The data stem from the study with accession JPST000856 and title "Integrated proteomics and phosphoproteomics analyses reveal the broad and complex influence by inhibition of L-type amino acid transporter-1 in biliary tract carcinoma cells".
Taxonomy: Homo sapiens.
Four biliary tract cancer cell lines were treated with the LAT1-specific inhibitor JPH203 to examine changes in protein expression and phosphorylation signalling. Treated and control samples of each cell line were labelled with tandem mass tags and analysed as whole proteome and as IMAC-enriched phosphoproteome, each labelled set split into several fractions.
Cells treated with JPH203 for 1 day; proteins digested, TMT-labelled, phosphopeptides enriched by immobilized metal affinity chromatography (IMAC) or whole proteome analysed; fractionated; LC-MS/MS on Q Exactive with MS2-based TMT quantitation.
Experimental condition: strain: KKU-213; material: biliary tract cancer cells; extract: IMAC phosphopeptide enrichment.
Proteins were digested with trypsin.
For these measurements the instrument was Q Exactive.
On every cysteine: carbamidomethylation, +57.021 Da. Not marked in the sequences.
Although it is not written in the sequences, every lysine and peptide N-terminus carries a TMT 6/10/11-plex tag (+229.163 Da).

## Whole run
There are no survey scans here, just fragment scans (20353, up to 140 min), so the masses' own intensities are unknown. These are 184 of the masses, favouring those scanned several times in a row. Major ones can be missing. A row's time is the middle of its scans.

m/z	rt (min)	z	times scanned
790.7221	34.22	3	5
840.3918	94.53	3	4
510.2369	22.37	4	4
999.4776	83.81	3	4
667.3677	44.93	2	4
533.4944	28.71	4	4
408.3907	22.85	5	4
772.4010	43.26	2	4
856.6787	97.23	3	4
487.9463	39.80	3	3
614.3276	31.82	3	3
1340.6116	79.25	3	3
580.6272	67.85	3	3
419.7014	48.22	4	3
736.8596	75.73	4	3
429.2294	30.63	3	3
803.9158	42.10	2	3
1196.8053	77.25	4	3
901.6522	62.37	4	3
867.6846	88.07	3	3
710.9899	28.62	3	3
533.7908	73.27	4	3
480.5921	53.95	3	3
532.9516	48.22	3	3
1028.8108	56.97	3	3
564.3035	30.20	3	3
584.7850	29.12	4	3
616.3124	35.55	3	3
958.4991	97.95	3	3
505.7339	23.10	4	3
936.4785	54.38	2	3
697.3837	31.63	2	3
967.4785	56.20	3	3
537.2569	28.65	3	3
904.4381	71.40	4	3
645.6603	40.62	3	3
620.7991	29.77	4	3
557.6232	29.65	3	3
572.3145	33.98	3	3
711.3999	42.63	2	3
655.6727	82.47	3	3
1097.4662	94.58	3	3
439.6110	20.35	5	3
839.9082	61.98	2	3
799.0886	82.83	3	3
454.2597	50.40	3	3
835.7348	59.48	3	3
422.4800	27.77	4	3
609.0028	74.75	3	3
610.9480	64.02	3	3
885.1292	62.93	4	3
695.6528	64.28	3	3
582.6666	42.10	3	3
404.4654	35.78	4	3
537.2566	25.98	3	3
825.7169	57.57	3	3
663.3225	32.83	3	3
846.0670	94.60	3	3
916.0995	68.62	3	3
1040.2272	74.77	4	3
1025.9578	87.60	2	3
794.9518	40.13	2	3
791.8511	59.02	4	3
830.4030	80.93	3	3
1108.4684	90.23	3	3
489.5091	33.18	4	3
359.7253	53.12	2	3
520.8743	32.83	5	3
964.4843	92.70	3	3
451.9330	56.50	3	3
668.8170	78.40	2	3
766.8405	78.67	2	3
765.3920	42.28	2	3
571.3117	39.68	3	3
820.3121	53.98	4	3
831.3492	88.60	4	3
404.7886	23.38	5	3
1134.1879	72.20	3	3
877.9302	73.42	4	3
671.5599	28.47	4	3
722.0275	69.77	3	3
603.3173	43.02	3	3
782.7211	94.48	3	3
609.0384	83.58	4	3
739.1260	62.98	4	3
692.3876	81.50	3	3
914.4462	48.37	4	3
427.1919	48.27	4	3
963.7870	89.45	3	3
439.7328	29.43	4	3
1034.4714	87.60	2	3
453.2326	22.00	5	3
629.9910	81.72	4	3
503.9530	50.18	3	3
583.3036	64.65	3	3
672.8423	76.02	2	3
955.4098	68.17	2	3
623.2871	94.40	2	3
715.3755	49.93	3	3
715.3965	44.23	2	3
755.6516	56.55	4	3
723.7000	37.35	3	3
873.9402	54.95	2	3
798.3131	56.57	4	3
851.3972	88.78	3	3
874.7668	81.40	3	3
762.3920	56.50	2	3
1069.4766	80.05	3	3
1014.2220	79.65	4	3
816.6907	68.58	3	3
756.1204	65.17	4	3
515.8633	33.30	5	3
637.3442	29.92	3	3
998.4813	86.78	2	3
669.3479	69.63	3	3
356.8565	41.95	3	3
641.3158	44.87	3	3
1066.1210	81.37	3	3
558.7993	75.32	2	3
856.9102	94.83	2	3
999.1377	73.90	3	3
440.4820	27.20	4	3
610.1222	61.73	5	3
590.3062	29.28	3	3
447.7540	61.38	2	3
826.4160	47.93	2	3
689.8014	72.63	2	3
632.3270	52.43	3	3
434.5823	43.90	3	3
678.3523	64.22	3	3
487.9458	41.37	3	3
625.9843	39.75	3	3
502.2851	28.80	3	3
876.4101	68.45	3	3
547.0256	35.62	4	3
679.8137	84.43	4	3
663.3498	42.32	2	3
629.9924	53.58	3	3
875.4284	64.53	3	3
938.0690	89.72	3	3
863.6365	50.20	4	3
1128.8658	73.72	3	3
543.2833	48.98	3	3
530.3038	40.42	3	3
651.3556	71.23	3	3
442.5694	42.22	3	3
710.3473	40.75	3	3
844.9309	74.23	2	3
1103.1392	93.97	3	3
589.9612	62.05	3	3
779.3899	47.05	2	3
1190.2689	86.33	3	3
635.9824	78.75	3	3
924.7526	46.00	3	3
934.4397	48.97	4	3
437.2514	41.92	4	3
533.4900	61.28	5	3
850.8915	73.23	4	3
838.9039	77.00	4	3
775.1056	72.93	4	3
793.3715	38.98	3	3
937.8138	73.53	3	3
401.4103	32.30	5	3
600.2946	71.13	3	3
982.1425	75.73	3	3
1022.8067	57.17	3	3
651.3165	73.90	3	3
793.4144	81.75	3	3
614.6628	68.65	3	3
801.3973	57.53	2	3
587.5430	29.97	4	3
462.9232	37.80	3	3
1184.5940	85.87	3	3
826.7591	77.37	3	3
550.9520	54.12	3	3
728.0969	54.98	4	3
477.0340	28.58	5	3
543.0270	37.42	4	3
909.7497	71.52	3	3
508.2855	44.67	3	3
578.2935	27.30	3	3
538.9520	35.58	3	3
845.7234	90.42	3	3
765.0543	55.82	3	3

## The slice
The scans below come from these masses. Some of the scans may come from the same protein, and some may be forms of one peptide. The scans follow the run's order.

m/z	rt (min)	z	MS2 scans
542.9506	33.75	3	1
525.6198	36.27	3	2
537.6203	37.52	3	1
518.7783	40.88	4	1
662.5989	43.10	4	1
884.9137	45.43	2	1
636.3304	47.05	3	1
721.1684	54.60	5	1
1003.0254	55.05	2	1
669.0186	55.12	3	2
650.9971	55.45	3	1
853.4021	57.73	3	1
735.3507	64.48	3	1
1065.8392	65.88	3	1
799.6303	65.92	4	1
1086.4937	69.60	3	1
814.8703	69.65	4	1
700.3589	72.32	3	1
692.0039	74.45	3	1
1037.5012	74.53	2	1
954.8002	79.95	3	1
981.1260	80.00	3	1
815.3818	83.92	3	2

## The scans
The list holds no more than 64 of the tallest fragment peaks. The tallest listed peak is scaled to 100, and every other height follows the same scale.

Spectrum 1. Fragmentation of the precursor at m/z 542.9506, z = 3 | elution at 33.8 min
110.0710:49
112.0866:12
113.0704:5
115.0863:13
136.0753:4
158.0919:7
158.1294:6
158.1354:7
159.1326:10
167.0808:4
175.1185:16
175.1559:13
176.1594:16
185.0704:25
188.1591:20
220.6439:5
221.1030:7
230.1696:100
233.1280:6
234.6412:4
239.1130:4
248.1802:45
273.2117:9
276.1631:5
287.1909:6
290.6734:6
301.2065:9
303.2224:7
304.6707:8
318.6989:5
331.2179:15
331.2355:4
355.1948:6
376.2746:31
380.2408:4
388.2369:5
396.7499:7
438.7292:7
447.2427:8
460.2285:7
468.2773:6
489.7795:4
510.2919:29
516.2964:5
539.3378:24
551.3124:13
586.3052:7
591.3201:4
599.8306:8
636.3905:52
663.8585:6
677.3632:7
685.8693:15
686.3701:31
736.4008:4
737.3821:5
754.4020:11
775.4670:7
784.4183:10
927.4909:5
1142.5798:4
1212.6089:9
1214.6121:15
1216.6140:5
Fragment annotation: 230.17 [tag ion]; 636.39 [y3]; 110.07 [imm(H)]; 376.27 [y1]; 510.29 [precursor-H3PO4+++]; 539.34 [y2]; 331.22 [b1]; 551.31 [b3-H3PO4]; 112.09 [imm(R-NH3)]; 447.24 [b6-H3PO4++]; 304.67 [b4-H3PO4++]; 599.83 [y8-H3PO4++]; 396.75 [y4++]; 775.47 [y4-NH3]; 303.22 [a1]; 468.28 [b2]; 737.38 [b5-H3PO4]; 388.24 [y4-NH3++]; 276.16 [b3-H3PO4++]; 318.70 [y3++]; 489.78 [y6++]; 136.08 [imm(Y)]; 234.64 [b2++]
Sequences that fit:
1. THT(ph)GERPYK - secure, 99%
From: a variant or close relative of Ras-responsive element-binding protein 1 (RREB1, Q92766)

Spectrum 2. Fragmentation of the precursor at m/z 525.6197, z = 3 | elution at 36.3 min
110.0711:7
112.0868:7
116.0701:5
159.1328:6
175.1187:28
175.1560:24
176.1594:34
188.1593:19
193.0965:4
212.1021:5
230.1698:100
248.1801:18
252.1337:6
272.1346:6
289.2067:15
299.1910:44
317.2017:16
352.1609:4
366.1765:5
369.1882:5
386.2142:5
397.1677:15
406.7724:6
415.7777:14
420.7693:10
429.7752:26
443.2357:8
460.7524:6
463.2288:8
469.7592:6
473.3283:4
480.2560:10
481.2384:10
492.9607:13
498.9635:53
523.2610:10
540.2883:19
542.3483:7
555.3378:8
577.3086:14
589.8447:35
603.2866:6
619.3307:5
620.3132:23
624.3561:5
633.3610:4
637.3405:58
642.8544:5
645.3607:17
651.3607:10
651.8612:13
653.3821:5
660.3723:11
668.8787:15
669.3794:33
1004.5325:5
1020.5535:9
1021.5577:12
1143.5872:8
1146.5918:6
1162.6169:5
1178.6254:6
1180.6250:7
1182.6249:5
Fragment annotation: 230.17 [tag ion]; 637.34 [y6]; 589.84 [y9++]; 175.12 [y1]; 620.31 [y6-NH3]; 540.29 [y5]; 397.17 [b1]; 492.96 [precursor-H3PO4+++]; 420.77 [b4-H3PO4++]; 523.26 [y5-NH3]; 443.24 [y4]; 463.23 [int PPGPN]; 112.09 [imm(R-NH3)]; 542.35 [int PSK]; 469.76 [b4++]; 272.13 [y2-NH3]; 252.13 [int PPG]; 460.75 [b4-H2O++]; 366.18 [int PGPN]; 386.21 [y3]; 369.19 [y3-NH3]
Sequences that fit:
1. S(ph)PSKPPGPNR - secure, 99%
From: Ras-responsive element-binding protein 1 (RREB1, Q92766)

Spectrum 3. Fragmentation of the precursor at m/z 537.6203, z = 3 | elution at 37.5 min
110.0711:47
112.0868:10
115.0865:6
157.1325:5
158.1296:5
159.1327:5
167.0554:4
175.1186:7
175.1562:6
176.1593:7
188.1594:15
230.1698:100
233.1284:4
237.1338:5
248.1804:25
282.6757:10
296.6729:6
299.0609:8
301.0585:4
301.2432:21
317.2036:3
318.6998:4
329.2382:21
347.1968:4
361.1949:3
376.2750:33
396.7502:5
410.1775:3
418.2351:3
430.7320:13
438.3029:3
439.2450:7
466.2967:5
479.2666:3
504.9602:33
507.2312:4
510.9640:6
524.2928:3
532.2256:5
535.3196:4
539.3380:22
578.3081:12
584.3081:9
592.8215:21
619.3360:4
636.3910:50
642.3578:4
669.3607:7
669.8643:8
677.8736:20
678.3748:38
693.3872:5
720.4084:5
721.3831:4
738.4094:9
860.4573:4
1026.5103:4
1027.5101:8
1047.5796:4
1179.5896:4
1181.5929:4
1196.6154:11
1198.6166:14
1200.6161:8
Fragment annotation: 230.17 [tag ion]; 636.39 [y3]; 110.07 [imm(H)]; 504.96 [precursor-H3PO4+++]; 376.28 [y1]; 539.34 [y2]; 329.24 [b1]; 592.82 [y8-H3PO4++]; 301.24 [a1]; 112.09 [imm(R-NH3)]; 439.25 [b6-H3PO4++]; 296.67 [b4-H3PO4++]; 466.30 [b2]; 396.75 [y4++]; 721.38 [b5-H3PO4]; 535.32 [b3-H3PO4]; 318.70 [y3++]; 1047.58 [y7-H3PO4]; 438.30 [a2]; 524.29 [y7-H3PO4++]; 361.19 [b5-H3PO4++]
Sequences that fit:
1. VHS(ph)GERPYK - secure, 99%
From: Ras-responsive element-binding protein 1 (RREB1, Q92766) (or a close relative)

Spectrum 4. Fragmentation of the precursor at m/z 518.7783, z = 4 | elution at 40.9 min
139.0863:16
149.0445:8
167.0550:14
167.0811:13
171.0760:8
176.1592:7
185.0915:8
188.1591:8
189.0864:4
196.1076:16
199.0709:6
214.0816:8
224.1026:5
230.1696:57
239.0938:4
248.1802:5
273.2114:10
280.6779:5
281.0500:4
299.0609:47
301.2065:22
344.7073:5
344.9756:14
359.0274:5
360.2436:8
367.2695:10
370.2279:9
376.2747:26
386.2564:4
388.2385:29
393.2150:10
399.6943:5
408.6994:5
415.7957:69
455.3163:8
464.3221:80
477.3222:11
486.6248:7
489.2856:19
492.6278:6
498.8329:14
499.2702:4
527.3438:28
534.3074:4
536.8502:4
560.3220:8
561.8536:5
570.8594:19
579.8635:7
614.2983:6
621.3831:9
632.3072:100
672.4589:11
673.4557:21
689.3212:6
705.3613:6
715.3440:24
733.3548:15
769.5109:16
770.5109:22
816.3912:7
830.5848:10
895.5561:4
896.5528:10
Fragment annotation: 632.31 [b4]; 464.32 [y4++]; 415.80 [y3++]; 230.17 [tag ion]; 388.24 [b2]; 527.34 [y6-H3PO4++]; 376.27 [y1]; 715.34 [b5-H2O]; 301.21 [b1]; 570.86 [y7-H3PO4++]; 489.29 [a3]; 733.35 [b5]; 498.83 [y5-H3PO4++]; 830.58 [y3]; 273.21 [a1]; 367.27 [y2++]; 370.23 [b2-H2O]; 621.38 [y8-H3PO4++]; 171.08 [int TS-H2O]; 360.24 [a2]; 455.32 [int PK]; 816.39 [b6-H2O]; 705.36 [a5]; 614.30 [b4-H2O]; 189.09 [int TS]; 499.27 [b3-H2O]
Sequences that fit:
1. ASEDTTSGS(ph)PPKK - secure, 99%
From: Apoptosis inhibitor 5 (API5, Q9BZZ5)

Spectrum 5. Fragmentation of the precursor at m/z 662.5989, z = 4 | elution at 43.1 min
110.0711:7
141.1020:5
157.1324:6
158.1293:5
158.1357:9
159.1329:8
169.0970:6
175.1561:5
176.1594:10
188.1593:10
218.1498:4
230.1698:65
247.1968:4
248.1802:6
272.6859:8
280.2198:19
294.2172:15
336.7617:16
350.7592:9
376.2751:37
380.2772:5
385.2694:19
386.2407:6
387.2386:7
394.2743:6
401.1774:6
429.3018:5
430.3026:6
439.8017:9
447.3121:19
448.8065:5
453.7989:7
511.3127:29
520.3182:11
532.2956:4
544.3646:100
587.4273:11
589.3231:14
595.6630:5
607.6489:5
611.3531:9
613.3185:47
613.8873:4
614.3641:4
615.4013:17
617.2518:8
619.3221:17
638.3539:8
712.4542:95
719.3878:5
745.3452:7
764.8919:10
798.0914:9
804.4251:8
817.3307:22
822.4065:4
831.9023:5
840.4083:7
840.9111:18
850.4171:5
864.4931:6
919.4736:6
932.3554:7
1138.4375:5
Fragment annotation: 544.36 [y3]; 712.45 [y5]; 230.17 [tag ion]; 376.28 [y1]; 511.31 [b5-H3PO4++]; 385.27 [b3-H3PO4++]; 447.31 [y2]; 615.40 [y4]; 294.22 [b1++]; 587.43 [b1]; 764.89 [y12++]; 611.35 [b7-H3PO4++]; 350.76 [b2++]; 272.69 [y3++]; 110.07 [imm(H)]; 453.80 [b4-H3PO4++]; 919.47 [b12-H3PO4++]; 169.10 [int PA]; 401.18 [int RED]; 429.30 [y2-H2O]; 141.10 [int PA-CO]; 719.39 [b9-H3PO4++]; 822.41 [y13++]
Sequences that fit:
1. KLS(ph)HDAESEREDPAPAK - secure, 99%
From: Ras-responsive element-binding protein 1 (RREB1, Q92766)

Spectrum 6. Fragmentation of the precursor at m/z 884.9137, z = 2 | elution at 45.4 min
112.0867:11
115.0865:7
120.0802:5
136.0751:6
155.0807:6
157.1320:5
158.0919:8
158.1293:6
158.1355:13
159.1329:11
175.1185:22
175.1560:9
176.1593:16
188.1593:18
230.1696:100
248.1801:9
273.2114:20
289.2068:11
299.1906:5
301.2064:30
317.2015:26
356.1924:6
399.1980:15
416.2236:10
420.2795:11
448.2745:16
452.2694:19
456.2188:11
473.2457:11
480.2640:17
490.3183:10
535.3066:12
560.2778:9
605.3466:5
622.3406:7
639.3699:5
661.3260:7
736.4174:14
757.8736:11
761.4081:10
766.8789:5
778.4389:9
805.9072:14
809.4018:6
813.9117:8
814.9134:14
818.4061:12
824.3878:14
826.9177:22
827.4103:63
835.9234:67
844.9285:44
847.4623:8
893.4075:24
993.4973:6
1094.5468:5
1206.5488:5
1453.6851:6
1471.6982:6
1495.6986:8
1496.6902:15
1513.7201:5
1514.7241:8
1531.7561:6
Fragment annotation: 230.17 [tag ion]; 835.92 [precursor-H3PO4++]; 301.21 [b1]; 893.41 [y9-H3PO4]; 175.12 [y1]; 273.21 [a1]; 448.27 [b2]; 399.20 [y4-NH3]; 824.39 [y8]; 535.31 [b3]; 473.25 [y5]; 112.09 [imm(R-NH3)]; 456.22 [y5-NH3]; 420.28 [a2]; 416.22 [y4]; 761.41 [b5-NH3]; 560.28 [y6]; 778.44 [b5]; 158.09 [y1-NH3]; 847.46 [b6-H3PO4]; 661.33 [y7]; 622.34 [b4]; 136.08 [imm(Y)]; 120.08 [imm(F)]
Sequences that fit:
1. AFSSRS(ph)YTSGPGSR - secure, 99%
From: Keratin, type II cytoskeletal 8 (KRT8, P05787) (or a close relative)

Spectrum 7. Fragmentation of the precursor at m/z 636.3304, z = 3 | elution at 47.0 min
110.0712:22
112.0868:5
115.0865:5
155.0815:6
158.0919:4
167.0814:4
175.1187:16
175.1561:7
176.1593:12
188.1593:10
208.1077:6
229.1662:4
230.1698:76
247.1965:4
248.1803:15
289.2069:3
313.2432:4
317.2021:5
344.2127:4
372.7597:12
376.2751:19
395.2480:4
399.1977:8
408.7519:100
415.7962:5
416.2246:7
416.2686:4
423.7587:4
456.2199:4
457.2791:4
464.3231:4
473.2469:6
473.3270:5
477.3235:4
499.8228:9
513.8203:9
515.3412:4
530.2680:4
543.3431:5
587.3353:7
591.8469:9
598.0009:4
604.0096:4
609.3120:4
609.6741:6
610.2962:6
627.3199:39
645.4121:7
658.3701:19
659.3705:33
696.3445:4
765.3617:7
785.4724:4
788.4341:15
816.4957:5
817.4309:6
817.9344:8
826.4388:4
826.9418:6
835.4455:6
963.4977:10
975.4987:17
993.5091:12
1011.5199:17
Fragment annotation: 408.75 [b4++]; 230.17 [tag ion]; 627.32 [y7]; 175.12 [y1]; 993.51 [y11-H3PO4]; 591.85 [b8-H3PO4++]; 513.82 [b6++]; 399.20 [y4-NH3]; 416.22 [y4]; 473.25 [y5]; 610.30 [y7-NH3]; 816.50 [b4]; 112.09 [imm(R-NH3)]; 530.27 [y6]; 456.22 [y5-NH3]; 344.21 [b2]; 158.09 [y1-NH3]; 457.28 [b5++]; 696.34 [y8-H3PO4]; 609.31 [y7-H2O]
Sequences that fit:
1. GGKDPLSS(ph)PGGPGSR - probable, 85%
2. GGKDPLS(ph)SPGGPGSR - outside chance, 10%
From: Echinoderm microtubule-associated protein-like 3 (EML3, Q32P44)

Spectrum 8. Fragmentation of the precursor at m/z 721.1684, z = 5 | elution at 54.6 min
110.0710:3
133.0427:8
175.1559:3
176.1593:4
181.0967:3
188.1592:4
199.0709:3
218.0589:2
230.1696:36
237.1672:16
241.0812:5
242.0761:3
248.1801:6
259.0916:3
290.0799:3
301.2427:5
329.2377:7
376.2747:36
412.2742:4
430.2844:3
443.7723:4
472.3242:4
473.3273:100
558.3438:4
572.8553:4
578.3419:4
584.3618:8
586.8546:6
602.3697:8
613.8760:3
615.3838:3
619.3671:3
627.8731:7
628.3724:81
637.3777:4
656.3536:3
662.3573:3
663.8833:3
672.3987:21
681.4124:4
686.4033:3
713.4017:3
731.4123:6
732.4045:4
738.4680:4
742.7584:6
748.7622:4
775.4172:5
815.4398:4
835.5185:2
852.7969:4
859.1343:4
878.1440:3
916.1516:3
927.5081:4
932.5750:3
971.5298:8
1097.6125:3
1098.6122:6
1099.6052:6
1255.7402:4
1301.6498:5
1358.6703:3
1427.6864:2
Fragment annotation: 473.33 [y2]; 628.37 [b7-H2O++]; 230.17 [tag ion]; 376.27 [y1]; 237.17 [y2++]; 133.04 [imm(C(cam))]; 584.36 [y3-H2O]; 602.37 [y3]; 329.24 [b1]; 586.85 [b6++]; 731.41 [y4]; 241.08 [int EE-H2O]; 301.24 [a1]; 775.42 [b16+++]; 637.38 [b7++]; 412.27 [b2-H2O]; 578.34 [b6-NH3++]; 732.40 [b15+++]; 815.44 [b5]; 558.34 [b3]; 1255.74 [b7-H2O]; 713.40 [y4-H2O]; 290.08 [int CE]; 686.40 [b4]; 662.36 [b13+++]; 259.09 [int EE]; 430.28 [b2]; 1427.69 [b22-NH3++]; 218.06 [int GC]
Sequences that fit:
1. VTQQEKTPPPRPS(ph)PLEAGSDGCEEPK - uncertain, 45%
2. VTQQEKT(ph)PPPRPSPLEAGSDGCEEPK - uncertain, 40%
3. VTQQEKTPPPRPSPLEAGS(ph)DGCEEPK - outside chance, 10%
From: Spindlin interactor and repressor of chromatin-binding protein (SPINDOC, Q9BUA3)

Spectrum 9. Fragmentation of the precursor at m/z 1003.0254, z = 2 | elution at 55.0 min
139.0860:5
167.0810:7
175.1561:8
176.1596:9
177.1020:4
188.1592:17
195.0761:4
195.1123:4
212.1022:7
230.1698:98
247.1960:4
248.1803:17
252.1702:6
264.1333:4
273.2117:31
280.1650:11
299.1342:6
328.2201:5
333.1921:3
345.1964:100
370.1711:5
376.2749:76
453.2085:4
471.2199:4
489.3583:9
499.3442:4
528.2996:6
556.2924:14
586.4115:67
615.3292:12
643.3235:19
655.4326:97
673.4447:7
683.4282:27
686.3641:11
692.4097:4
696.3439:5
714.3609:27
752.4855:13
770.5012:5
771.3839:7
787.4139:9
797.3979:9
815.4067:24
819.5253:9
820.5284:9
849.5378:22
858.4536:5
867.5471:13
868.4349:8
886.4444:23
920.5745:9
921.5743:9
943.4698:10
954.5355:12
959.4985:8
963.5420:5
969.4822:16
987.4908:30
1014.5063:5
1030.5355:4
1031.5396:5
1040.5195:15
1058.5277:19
Fragment annotation: 345.20 [b1]; 230.17 [tag ion]; 655.43 [y4-H3PO4]; 376.27 [y1]; 586.41 [y3]; 987.49 [b8]; 714.36 [b5]; 815.41 [b6]; 886.44 [b7]; 849.54 [y6-H3PO4]; 643.32 [b4]; 1058.53 [b9]; 969.48 [b8-H2O]; 1040.52 [b9-H2O]; 556.29 [b3]; 752.49 [y5-H3PO4]; 615.33 [a4]; 686.36 [a5]; 787.41 [a6]; 921.57 [y7-H3PO4 isotope]; 489.36 [y2]; 920.57 [y7-H3PO4]; 797.40 [b6-H2O]; 868.43 [b7-H2O]; 959.50 [a8]; 212.10 [int PN]; 528.30 [a3]; 299.13 [int PNS]; 696.34 [b5-H2O]; 858.45 [a7]; 370.17 [int PNSA]; 195.11 [int PP]; 471.22 [int PNSAT]; 1030.54 [a9]
Sequences that fit:
1. DPNSATATAPPS(ph)PLK - secure, 99%
From: Ras-responsive element-binding protein 1 (RREB1, Q92766)

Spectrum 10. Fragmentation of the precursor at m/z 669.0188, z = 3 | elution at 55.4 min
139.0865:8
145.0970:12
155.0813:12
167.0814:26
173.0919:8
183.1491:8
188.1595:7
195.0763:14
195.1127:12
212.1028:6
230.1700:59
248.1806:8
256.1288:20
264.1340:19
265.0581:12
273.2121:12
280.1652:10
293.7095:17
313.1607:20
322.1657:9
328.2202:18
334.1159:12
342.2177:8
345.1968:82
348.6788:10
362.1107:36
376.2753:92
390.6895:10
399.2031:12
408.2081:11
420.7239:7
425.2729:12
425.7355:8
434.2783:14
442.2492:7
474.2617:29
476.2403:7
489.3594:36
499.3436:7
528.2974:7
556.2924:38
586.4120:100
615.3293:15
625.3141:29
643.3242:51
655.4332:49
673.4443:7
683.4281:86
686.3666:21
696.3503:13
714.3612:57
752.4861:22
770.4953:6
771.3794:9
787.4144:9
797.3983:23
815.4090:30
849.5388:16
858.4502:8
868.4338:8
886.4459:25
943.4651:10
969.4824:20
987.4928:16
The same neutral mass as scan 9, at another charge and at about the same time. Recurring here: that scan's b4, b5, b6, b7, b8, y1, y2 and y3.
Fragment annotation: 586.41 [y3]; 376.28 [y1]; 345.20 [b1]; 230.17 [tag ion]; 714.36 [b5]; 643.32 [b4]; 655.43 [y4-H3PO4]; 556.29 [b3]; 489.36 [y2]; 362.11 [int PPS(ph)]; 815.41 [b6]; 474.26 [y6++]; 625.31 [b4-H2O]; 886.45 [b7]; 797.40 [b6-H2O]; 752.49 [y5-H3PO4]; 686.37 [a5]; 969.48 [b8-H2O]; 328.22 [y4-H3PO4++]; 293.71 [y3++]; 987.49 [b8]; 849.54 [y6-H3PO4]; 615.33 [a4]; 696.35 [b5-H2O]; 155.08 [int AT-H2O]; 265.06 [int PS(ph)]; 425.27 [y6-H3PO4++]; 145.10 [int AT-CO]; 195.11 [int PP]; 787.41 [a6]; 173.09 [int AT]; 425.74 [y5++]; 858.45 [a7]; 868.43 [b7-H2O]; 442.25 [b2]; 528.30 [a3]; 212.10 [int PN]
Sequences that fit:
1. DPNSATATAPPS(ph)PLK - secure, 99%
From: Ras-responsive element-binding protein 1 (RREB1, Q92766)

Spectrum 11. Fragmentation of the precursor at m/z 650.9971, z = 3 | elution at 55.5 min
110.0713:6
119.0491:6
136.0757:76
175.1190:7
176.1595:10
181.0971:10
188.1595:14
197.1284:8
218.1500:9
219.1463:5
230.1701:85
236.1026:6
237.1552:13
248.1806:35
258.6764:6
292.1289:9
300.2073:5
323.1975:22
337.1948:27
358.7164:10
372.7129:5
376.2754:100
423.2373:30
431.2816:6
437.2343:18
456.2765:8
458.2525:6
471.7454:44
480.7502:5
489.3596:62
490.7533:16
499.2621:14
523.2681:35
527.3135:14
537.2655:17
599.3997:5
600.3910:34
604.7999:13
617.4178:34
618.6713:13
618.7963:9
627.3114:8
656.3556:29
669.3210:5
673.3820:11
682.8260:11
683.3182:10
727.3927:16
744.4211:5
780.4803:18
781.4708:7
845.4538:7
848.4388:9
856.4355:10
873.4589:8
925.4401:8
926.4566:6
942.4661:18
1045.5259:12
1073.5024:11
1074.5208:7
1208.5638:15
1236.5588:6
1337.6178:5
Fragment annotation: 376.28 [y1]; 230.17 [tag ion]; 136.08 [imm(Y)]; 489.36 [y2]; 471.75 [b7-H3PO4++]; 600.39 [y3-NH3]; 617.42 [y3]; 656.36 [b4-NH3]; 337.19 [b4++]; 780.48 [y4]; 437.23 [b6++]; 537.27 [b8-H3PO4++]; 727.39 [b5-NH3]; 527.31 [b3-NH3]; 237.16 [b2++]; 682.83 [b10-H3PO4++]; 673.38 [b4]; 856.44 [b6-NH3]; 292.13 [int YQ]; 618.80 [b9-H3PO4++]; 873.46 [b6]; 456.28 [b2-NH3]; 744.42 [b5]; 372.71 [b5++]
Sequences that fit:
1. SRAEAES(ph)MYQIK - secure, 99%
From: Keratin, type II cytoskeletal 8 (KRT8, P05787) (or a close relative)

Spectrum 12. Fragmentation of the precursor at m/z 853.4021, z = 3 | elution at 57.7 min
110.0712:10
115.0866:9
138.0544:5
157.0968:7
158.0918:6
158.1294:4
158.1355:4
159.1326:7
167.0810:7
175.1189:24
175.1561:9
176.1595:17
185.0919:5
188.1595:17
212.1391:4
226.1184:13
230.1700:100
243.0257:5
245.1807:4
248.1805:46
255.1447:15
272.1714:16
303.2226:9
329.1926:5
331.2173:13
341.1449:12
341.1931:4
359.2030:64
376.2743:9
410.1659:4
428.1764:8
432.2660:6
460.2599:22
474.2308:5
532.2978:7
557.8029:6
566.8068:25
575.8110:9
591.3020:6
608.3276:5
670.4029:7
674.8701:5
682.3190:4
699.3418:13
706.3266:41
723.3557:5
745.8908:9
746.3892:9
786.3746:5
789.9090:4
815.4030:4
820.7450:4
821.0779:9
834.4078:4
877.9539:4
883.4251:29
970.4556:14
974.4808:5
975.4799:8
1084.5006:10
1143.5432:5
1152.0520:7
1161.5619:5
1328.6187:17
Fragment annotation: 230.17 [tag ion]; 359.20 [y3]; 706.33 [b4]; 883.43 [y8]; 566.81 [b6-H3PO4++]; 175.12 [y1]; 460.26 [b2]; 1328.62 [y12]; 272.17 [y2]; 255.14 [y2-NH3]; 970.46 [y9]; 331.22 [b1]; 699.34 [y6]; 226.12 [int PQ]; 341.14 [int PQD]; 1084.50 [y10]; 746.39 [b9-H3PO4++ isotope]; 745.89 [b9-H3PO4++]; 821.08 [precursor-H3PO4+++ isotope]; 303.22 [a1]; 428.18 [int SPQD]; 532.30 [b5++]; 167.08 [int SP-H2O]; 157.10 [int SP-CO]; 591.30 [b3]; 432.27 [a2]; 158.09 [y1-NH3]; 786.37 [y7]; 474.23 [y4]; 185.09 [int SP]; 341.19 [y3-H2O]; 682.32 [y6-NH3]; 820.75 [precursor-H3PO4+++]; 877.95 [y14-H3PO4++]
Sequences that fit:
1. TEMDKS(ph)PFNSPSPQDSPR - secure, 99%
From: Nuclear factor 1 C-type (NFIC, P08651)

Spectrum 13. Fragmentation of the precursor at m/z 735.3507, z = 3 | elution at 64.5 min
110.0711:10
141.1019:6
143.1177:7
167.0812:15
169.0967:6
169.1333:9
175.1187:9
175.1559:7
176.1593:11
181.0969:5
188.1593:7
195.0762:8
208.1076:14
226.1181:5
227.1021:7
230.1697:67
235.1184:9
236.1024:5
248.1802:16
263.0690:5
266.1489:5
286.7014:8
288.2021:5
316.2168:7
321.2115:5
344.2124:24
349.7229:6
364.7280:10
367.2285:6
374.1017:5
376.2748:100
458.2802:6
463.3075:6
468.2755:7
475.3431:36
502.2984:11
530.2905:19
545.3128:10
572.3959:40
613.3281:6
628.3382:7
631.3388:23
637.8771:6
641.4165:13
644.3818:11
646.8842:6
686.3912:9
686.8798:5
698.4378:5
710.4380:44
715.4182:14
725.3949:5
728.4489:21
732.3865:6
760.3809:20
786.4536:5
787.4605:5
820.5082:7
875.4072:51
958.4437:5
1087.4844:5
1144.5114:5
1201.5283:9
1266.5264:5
Fragment annotation: 376.27 [y1]; 230.17 [tag ion]; 875.41 [b5]; 572.40 [y3]; 475.34 [y2]; 344.21 [b1]; 631.34 [b3]; 728.45 [y5-H3PO4]; 760.38 [b4]; 530.29 [b2]; 641.42 [y4-H3PO4]; 502.30 [a2]; 364.73 [y5-H3PO4++]; 1201.53 [b9-CH4SO]; 286.70 [y3++]; 316.22 [a1]; 732.39 [a4]; 613.33 [b3-H2O]; 958.44 [b6-CH4SO]; 1087.48 [b7-CH4SO]; 263.07 [int DM(ox)]; 1144.51 [b8-CH4SO]; 321.21 [y4-H3PO4++]
Sequences that fit:
1. NWTEDM(ox)EGGISS(ph)PVK - secure, 98%
From: Nuclear factor 1 C-type (NFIC, P08651)

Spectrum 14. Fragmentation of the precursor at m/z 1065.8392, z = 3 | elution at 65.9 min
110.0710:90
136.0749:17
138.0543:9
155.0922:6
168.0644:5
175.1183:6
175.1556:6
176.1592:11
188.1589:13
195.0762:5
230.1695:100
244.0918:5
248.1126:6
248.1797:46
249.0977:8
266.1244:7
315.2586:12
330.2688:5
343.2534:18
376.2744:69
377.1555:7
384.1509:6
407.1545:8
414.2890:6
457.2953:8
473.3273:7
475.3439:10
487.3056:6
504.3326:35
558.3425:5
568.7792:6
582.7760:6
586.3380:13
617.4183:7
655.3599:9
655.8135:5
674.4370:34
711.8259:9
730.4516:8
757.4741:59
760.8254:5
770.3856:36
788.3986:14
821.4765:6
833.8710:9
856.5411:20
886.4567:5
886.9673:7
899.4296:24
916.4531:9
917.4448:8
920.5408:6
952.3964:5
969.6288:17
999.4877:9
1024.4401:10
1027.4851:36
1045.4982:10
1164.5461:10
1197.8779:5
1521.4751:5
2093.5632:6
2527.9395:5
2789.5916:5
Fragment annotation: 230.17 [tag ion]; 110.07 [imm(H)]; 376.27 [y1]; 757.47 [y5-CH4SO]; 770.39 [b5-H2O]; 1027.49 [b7-H2O]; 504.33 [y2]; 674.44 [y4]; 899.43 [b6-H2O]; 856.54 [y6-CH4SO]; 343.25 [b1]; 969.63 [y7-CH4SO]; 788.40 [b5]; 586.34 [b3]; 315.26 [a1]; 1045.50 [b7]; 1164.55 [b8-H2O]; 655.36 [b4-H2O]; 457.30 [b2]; 917.44 [b6]; 617.42 [y3]; 266.12 [int QH]; 920.54 [y6]; 582.78 [b8-H2O++]; 821.48 [y5]; 487.31 [y2-NH3]; 244.09 [int NE]; 655.81 [b9++]; 558.34 [a3]
Sequences that fit:
1. LNESDEQHQENEGT(ph)NQLVM(ox)GIQK - favoured, 65%
2. LNES(ph)DEQHQENEGTNQLVM(ox)GIQK - outside chance, 35%
From: Transcription initiation factor TFIID subunit 7 (TAF7, Q15545)

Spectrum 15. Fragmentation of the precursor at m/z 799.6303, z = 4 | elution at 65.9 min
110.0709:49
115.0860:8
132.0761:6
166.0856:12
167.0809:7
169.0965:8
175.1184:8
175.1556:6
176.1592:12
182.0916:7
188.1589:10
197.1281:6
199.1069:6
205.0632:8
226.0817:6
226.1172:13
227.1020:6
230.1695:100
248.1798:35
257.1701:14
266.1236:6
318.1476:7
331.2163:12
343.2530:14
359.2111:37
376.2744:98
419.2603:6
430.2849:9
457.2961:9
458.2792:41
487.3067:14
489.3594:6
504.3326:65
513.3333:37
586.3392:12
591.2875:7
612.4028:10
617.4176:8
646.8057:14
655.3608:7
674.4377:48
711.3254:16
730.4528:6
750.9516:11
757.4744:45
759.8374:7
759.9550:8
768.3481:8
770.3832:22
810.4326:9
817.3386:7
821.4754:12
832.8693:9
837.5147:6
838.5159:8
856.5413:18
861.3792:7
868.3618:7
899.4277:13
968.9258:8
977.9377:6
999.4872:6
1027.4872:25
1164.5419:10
Fragment annotation: 230.17 [tag ion]; 376.27 [y1]; 504.33 [y2]; 110.07 [imm(H)]; 674.44 [y4]; 757.47 [y5-CH4SO]; 1027.49 [b7-H3PO4]; 770.38 [b5-H3PO4]; 856.54 [y6-CH4SO]; 711.33 [b10-H3PO4++]; 343.25 [b1]; 487.31 [y2-NH3]; 646.81 [b9-H3PO4++]; 899.43 [b6-H3PO4]; 586.34 [b3]; 821.48 [y5]; 1164.54 [b8-H3PO4]; 457.30 [b2]; 832.87 [b12-H3PO4++]; 617.42 [y3]; 205.06 [int M(ox)G]; 768.35 [b11-H3PO4++]; 968.93 [b15-H3PO4++]; 318.15 [int M(ox)GI]; 868.36 [b5]; 817.34 [b11++]; 655.36 [b4-H3PO4]; 861.38 [b13-H3PO4++]; 266.12 [int QH]
Sequences that fit:
1. LNES(ph)DEQHQENEGTNQLVM(ox)GIQK - secure, 99%
From: Transcription initiation factor TFIID subunit 7 (TAF7, Q15545)

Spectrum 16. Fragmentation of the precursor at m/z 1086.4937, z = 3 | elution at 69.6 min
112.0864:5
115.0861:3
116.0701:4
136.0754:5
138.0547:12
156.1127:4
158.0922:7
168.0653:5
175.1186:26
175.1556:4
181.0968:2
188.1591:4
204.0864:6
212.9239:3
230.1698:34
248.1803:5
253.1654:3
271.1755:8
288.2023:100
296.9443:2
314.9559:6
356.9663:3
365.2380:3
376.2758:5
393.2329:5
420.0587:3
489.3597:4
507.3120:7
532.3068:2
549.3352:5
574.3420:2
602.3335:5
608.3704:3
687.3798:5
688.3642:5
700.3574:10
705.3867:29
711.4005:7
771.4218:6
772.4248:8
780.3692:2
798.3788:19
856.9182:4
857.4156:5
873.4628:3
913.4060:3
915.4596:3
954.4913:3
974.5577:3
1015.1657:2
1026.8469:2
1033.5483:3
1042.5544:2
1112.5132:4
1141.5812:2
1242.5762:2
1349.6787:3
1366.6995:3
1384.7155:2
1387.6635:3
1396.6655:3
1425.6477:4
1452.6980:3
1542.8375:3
Fragment annotation: 288.20 [y2]; 230.17 [tag ion]; 705.39 [b4-H3PO4]; 175.12 [y1]; 798.38 [y6]; 700.36 [y9++]; 271.18 [y2-NH3]; 158.09 [y1-NH3]; 136.08 [imm(Y)]; 857.42 [y12++ isotope]; 549.34 [b2]; 602.33 [int DKE]; 393.23 [b1]; 112.09 [imm(R-NH3)]; 856.92 [y12++]; 608.37 [a3]; 915.46 [int PTDKED]; 365.24 [a1]; 913.41 [y7]; 780.37 [y6-H2O]; 532.31 [b2-NH3]; 574.34 [int TDK]
Sequences that fit:
1. YRSS(ph)PTVYNS(ph)PTDKEDYMTDLR via the M+1 peak - outside chance, 30%
2. YRSS(ph)PTVY(ph)NSPTDKEDYMTDLR via the M+1 peak - outside chance, 20%
3. YRSS(ph)PT(ph)VYNSPTDKEDYMTDLR via the M+1 peak - outside chance, 5%
4. YRSS(ph)PTVYNSPT(ph)DKEDYMTDLR via the M+1 peak - outside chance, 5%
From: Transmembrane protein 209 (TMEM209, Q96SK2), if the peptide is right

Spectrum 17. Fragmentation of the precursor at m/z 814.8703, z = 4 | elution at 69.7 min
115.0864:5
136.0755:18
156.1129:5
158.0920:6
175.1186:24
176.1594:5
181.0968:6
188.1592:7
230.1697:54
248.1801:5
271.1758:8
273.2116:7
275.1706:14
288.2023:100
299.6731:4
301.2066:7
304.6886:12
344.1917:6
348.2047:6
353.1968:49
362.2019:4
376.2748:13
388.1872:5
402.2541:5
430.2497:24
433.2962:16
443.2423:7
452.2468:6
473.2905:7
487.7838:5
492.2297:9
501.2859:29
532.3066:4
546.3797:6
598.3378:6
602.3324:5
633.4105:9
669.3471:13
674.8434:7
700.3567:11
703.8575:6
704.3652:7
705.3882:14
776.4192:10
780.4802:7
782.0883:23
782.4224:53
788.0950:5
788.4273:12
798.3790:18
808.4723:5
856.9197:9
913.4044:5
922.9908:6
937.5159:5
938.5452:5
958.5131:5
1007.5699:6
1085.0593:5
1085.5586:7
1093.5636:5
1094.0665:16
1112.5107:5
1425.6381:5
Fragment annotation: 288.20 [y2]; 230.17 [tag ion]; 353.20 [b4-H3PO4++]; 175.12 [y1]; 798.38 [y6]; 136.08 [imm(Y)]; 705.39 [b4-H3PO4]; 275.17 [b2++]; 700.36 [y9++]; 856.92 [y12++]; 492.23 [b6-H2O++]; 271.18 [y2-NH3]; 158.09 [y1-NH3]; 452.25 [b6-H3PO4++]; 602.33 [int DKE]; 913.40 [y7]; 532.31 [b2-NH3]
Sequences that fit:
1. YRSS(ph)PTVYNS(ph)PTDKEDYMTDLR - uncertain, 60%
2. YRSS(ph)PTVY(ph)NSPTDKEDYMTDLR - outside chance, 10%
3. YRSS(ph)PT(ph)VYNSPTDKEDYMTDLR - outside chance, 10%
From: Transmembrane protein 209 (TMEM209, Q96SK2), if the peptide is right

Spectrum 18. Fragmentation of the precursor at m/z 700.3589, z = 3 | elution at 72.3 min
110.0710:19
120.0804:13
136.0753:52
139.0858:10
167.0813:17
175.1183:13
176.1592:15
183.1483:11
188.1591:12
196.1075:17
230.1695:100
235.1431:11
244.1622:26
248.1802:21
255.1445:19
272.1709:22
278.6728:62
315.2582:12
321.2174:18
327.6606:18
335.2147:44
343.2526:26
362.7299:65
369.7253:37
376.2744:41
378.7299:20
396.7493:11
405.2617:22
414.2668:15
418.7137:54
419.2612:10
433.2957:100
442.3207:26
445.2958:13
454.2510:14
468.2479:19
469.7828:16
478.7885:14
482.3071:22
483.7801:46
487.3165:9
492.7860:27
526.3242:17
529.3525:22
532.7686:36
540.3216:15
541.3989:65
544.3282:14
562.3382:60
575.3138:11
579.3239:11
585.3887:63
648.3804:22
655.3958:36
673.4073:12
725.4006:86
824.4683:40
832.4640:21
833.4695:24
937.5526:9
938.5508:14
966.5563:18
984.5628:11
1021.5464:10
Fragment annotation: 230.17 [tag ion]; 433.30 [y2]; 725.40 [y4]; 278.67 [b3-H3PO4++]; 562.34 [y3]; 418.71 [b5-H3PO4++]; 136.08 [imm(Y)]; 335.21 [b4-H3PO4++]; 376.27 [y1]; 824.47 [y5]; 532.77 [b7-H3PO4++]; 244.16 [b2++]; 468.25 [b6-H3PO4++]; 327.66 [b3++]; 544.33 [y3-H2O]; 937.55 [y6]; 487.32 [b2]
Sequences that fit:
1. TRS(ph)LS(ph)VEIVYEGK - secure, 99%
From: E3 ubiquitin-protein ligase Topors (TOPORS, Q9NS56)

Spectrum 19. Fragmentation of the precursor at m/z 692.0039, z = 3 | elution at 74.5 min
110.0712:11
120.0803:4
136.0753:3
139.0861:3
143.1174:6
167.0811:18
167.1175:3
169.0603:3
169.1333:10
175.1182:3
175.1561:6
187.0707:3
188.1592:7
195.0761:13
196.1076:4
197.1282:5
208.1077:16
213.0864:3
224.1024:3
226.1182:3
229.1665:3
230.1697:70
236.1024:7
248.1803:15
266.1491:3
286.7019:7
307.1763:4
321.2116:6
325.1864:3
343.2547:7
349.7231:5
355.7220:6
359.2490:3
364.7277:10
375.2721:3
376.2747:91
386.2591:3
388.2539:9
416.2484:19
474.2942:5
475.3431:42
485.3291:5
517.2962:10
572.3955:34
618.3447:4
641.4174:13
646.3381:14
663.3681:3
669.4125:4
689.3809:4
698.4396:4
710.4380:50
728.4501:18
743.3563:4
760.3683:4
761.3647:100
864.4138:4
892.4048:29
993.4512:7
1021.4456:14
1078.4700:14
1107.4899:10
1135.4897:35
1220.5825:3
Against scan 13, this peptide measures about 130.04 Da lighter. Shared peaks include that scan's y1, y2, y3 and y3++.
Fragment annotation: 761.36 [b4]; 376.27 [y1]; 230.17 [tag ion]; 475.34 [y2]; 1135.49 [b8]; 572.40 [y3]; 892.40 [b5]; 416.25 [b1]; 728.45 [y5-H3PO4]; 1078.47 [b7]; 646.34 [b3]; 1021.45 [b6]; 641.42 [y4-H3PO4]; 517.30 [b2]; 169.13 [int PV-CO]; 364.73 [y5-H3PO4++]; 1107.49 [a8]; 388.25 [a1]; 286.70 [y3++]; 993.45 [a6]; 321.21 [y4-H3PO4++]; 197.13 [int PV]; 743.36 [b4-H2O]; 864.41 [a5]; 618.34 [a3]; 169.06 [int EG-H2O]; 359.25 [y1-NH3]; 187.07 [int EG]
Sequences that fit:
1. WTEDMEGGISS(ph)PVK - secure, 98%
From: Nuclear factor 1 C-type (NFIC, P08651)

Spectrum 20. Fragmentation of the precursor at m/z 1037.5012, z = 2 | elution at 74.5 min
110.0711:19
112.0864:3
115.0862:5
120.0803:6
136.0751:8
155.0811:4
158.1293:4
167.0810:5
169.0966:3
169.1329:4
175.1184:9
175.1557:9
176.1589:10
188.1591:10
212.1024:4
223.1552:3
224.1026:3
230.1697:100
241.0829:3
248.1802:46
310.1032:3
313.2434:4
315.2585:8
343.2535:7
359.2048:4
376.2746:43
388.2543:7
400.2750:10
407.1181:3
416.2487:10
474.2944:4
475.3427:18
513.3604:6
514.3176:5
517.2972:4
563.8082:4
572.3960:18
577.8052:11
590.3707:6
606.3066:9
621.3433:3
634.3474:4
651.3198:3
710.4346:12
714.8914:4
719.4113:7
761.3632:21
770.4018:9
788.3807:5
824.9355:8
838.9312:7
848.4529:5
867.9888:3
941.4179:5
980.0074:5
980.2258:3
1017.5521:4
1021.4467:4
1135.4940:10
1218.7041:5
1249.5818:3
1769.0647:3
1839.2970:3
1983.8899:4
The same neutral mass as scan 19, in a different charge state and at about the same time. Shared peaks include scan 19's b1, b2, b4, b6, b8, y1, y2 and y3.
Fragment annotation: 230.17 [tag ion]; 376.27 [y1]; 761.36 [b4]; 572.40 [y3]; 475.34 [y2]; 1135.49 [b8]; 416.25 [b1]; 388.25 [a1]; 1021.45 [b6]; 517.30 [b2]
Sequences that fit:
1. WTEDMEGGISS(ph)PVK - favoured, 75%
2. WTEDMEGGIS(ph)SPVK - outside chance, 25%
From: Nuclear factor 1 C-type (NFIC, P08651)

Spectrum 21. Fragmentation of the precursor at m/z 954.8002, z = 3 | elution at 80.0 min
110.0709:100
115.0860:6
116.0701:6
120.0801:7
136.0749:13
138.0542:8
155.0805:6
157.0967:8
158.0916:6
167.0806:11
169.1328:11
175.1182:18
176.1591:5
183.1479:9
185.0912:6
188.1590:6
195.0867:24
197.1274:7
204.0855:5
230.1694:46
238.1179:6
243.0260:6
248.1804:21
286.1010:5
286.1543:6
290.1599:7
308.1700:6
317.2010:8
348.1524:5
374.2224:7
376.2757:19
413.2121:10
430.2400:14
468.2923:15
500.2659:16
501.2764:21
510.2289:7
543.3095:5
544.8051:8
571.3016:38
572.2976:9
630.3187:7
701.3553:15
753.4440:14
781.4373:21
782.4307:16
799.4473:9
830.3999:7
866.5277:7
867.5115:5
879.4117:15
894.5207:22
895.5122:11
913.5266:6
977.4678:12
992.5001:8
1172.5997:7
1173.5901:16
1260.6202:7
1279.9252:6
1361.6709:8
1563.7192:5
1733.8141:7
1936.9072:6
Fragment annotation: 110.07 [imm(H)]; 230.17 [tag ion]; 571.30 [b4-H3PO4]; 195.09 [int HG]; 894.52 [b7-H3PO4]; 781.44 [b6-H3PO4]; 501.28 [y5]; 175.12 [y1]; 500.27 [b3-H3PO4]; 701.36 [y7]; 879.41 [b6]; 430.24 [y4]; 169.13 [int PV-CO]; 167.08 [int SP-H2O]; 413.21 [y4-NH3]; 992.50 [b7]; 544.81 [b9-H3PO4++]; 317.20 [b1]; 157.10 [int SP-CO]; 630.32 [y6]; 1172.60 [y11]; 197.13 [int PV]; 120.08 [imm(F)]; 185.09 [int SP]; 308.17 [int IHG]; 158.09 [y1-NH3]
Sequences that fit:
1. SNS(ph)APLIHGLSDTSPVFQAEAPSAR via the M+1 peak - probable, 95%
From: PPP2R1A-PPP2R2A-interacting phosphatase regulator 1 (PABIR1, Q96E09)

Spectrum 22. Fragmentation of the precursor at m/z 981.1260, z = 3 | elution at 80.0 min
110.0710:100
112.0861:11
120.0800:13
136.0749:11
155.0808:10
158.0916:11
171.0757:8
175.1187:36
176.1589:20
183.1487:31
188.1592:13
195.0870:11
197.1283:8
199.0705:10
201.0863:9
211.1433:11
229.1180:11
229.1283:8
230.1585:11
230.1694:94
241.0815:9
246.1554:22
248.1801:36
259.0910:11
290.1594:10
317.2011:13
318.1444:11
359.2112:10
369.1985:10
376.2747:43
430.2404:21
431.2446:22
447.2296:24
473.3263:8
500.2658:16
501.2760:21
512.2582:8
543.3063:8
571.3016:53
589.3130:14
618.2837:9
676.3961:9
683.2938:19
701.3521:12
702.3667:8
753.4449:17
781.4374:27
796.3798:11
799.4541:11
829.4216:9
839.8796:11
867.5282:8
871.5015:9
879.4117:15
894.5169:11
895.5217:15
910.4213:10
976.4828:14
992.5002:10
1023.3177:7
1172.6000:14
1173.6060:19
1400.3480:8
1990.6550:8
Fragment annotation: 110.07 [imm(H)]; 230.17 [tag ion]; 571.30 [b4-H3PO4]; 175.12 [y1]; 183.15 [int PL-CO]; 781.44 [b6-H3PO4]; 246.16 [y2]; 431.24 [b2]; 430.24 [y4]; 501.28 [y5]; 1173.61 [y11 isotope]; 500.27 [b3-H3PO4]; 879.41 [b6]; 1172.60 [y11]; 976.48 [y9]; 317.20 [b1]; 120.08 [imm(F)]; 701.35 [y7]; 195.09 [int HG]; 211.14 [int PL]; 894.52 [b7-H3PO4]; 158.09 [y1-NH3]; 112.09 [imm(R-NH3)]; 992.50 [b7]; 829.42 [y8]; 201.09 [int AE]; 197.13 [int PV]; 229.13 [y2-NH3]
Sequences that fit:
1. SNS(ph)APLIHGLSDTS(ph)PVFQAEAPSAR - favoured, 80%
2. SNS(ph)APLIHGLSDT(ph)SPVFQAEAPSAR - outside chance, 15%
3. SNS(ph)APLIHGLS(ph)DTSPVFQAEAPSAR - outside chance, 5%
From: PPP2R1A-PPP2R2A-interacting phosphatase regulator 1 (PABIR1, Q96E09)

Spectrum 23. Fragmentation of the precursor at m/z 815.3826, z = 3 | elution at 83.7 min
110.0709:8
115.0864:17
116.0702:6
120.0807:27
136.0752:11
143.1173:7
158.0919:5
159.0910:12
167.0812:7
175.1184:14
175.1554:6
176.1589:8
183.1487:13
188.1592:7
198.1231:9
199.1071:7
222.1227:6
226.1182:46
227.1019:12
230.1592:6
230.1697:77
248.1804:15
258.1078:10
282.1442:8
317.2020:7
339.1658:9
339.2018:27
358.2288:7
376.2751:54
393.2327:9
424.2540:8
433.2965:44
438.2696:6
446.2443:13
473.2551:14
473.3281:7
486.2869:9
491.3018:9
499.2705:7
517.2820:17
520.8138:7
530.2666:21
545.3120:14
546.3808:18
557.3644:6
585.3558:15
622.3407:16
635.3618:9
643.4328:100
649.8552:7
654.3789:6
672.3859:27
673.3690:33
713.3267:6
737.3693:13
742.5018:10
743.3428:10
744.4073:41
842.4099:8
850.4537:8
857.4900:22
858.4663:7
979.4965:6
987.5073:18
Fragment annotation: 230.17 [tag ion]; 120.08 [imm(F)]; 672.39 [b4]; 530.27 [y6]; 987.51 [b6]; 585.36 [b3]; 175.12 [y1]; 159.09 [imm(W)]; 743.34 [y9-H3PO4]; 486.29 [b2]; 842.41 [y10-H3PO4]; 358.23 [b1]; 858.47 [b5]; 654.38 [b4-H2O]; 557.36 [a3]; 158.09 [y1-NH3]
Sequences that fit:
1. QQVSWEQEFLVGSS(ph)PGGSGR - favoured, 75%
2. QQVSWEQEFLVGS(ph)SPGGSGR - outside chance, 25%
From: Spindlin interactor and repressor of chromatin-binding protein (SPINDOC, Q9BUA3)

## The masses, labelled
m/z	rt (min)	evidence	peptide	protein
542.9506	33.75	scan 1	THT(ph)GERPYK	a variant or close relative of RREB1
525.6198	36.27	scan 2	S(ph)PSKPPGPNR	RREB1
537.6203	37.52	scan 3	VHS(ph)GERPYK	RREB1 (or a close relative)
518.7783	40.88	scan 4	ASEDTTSGS(ph)PPKK	API5
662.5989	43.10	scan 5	KLS(ph)HDAESEREDPAPAK	RREB1
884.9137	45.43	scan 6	AFSSRS(ph)YTSGPGSR	KRT8 (or a close relative)
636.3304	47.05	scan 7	GGKDPLSS(ph)PGGPGSR (site uncertain)	EML3
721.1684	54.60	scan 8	VTQQEKTPPPRPS(ph)PLEAGSDGCEEPK (site uncertain)	SPINDOC
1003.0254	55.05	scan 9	DPNSATATAPPS(ph)PLK	RREB1
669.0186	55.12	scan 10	DPNSATATAPPS(ph)PLK	RREB1
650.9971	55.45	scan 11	SRAEAES(ph)MYQIK	KRT8 (or a close relative)
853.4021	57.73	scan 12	TEMDKS(ph)PFNSPSPQDSPR	NFIC
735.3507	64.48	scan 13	NWTEDM(ox)EGGISS(ph)PVK	NFIC
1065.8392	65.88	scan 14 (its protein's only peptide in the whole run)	LNESDEQHQENEGT(ph)NQLVM(ox)GIQK (site uncertain)	TAF7 (rests on one peptide)
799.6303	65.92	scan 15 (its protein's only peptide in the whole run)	LNES(ph)DEQHQENEGTNQLVM(ox)GIQK	TAF7 (rests on one peptide)
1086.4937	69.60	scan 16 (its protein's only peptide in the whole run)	YRSS(ph)PTVYNS(ph)PTDKEDYMTDLR via the M+1 peak (only a guess)	TMEM209, if the peptide is right (rests on one peptide)
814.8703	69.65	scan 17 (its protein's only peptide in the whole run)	YRSS(ph)PTVYNS(ph)PTDKEDYMTDLR (uncertain)	TMEM209, if the peptide is right (rests on one peptide)
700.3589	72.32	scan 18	TRS(ph)LS(ph)VEIVYEGK	TOPORS
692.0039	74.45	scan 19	WTEDMEGGISS(ph)PVK	NFIC
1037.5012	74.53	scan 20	WTEDMEGGISS(ph)PVK (site uncertain)	NFIC
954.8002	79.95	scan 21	SNS(ph)APLIHGLSDTSPVFQAEAPSAR via the M+1 peak	PABIR1
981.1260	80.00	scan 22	SNS(ph)APLIHGLSDTS(ph)PVFQAEAPSAR (site uncertain)	PABIR1
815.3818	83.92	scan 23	QQVSWEQEFLVGSS(ph)PGGSGR (site uncertain)	SPINDOC

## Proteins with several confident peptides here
- Scans 1, 2, 3, 5, 9 and 10: 5 peptides of Ras-responsive element-binding protein 1 (RREB1, Q92766) or of its close relatives.
- Scans 6 and 11: 2 peptides of Keratin, type II cytoskeletal 8 (KRT8, P05787). These scans cover residues 19-32 and 274-285 of its 483 residues.
- Scans 8 and 23: 2 peptides of Spindlin interactor and repressor of chromatin-binding protein (SPINDOC, Q9BUA3). These scans cover residues 43-88 of its 381 residues.
- Scans 12, 13, 19 and 20: 3 peptides of Nuclear factor 1 C-type (NFIC, P08651). These scans cover residues 312-326 and 328-345 of its 508 residues.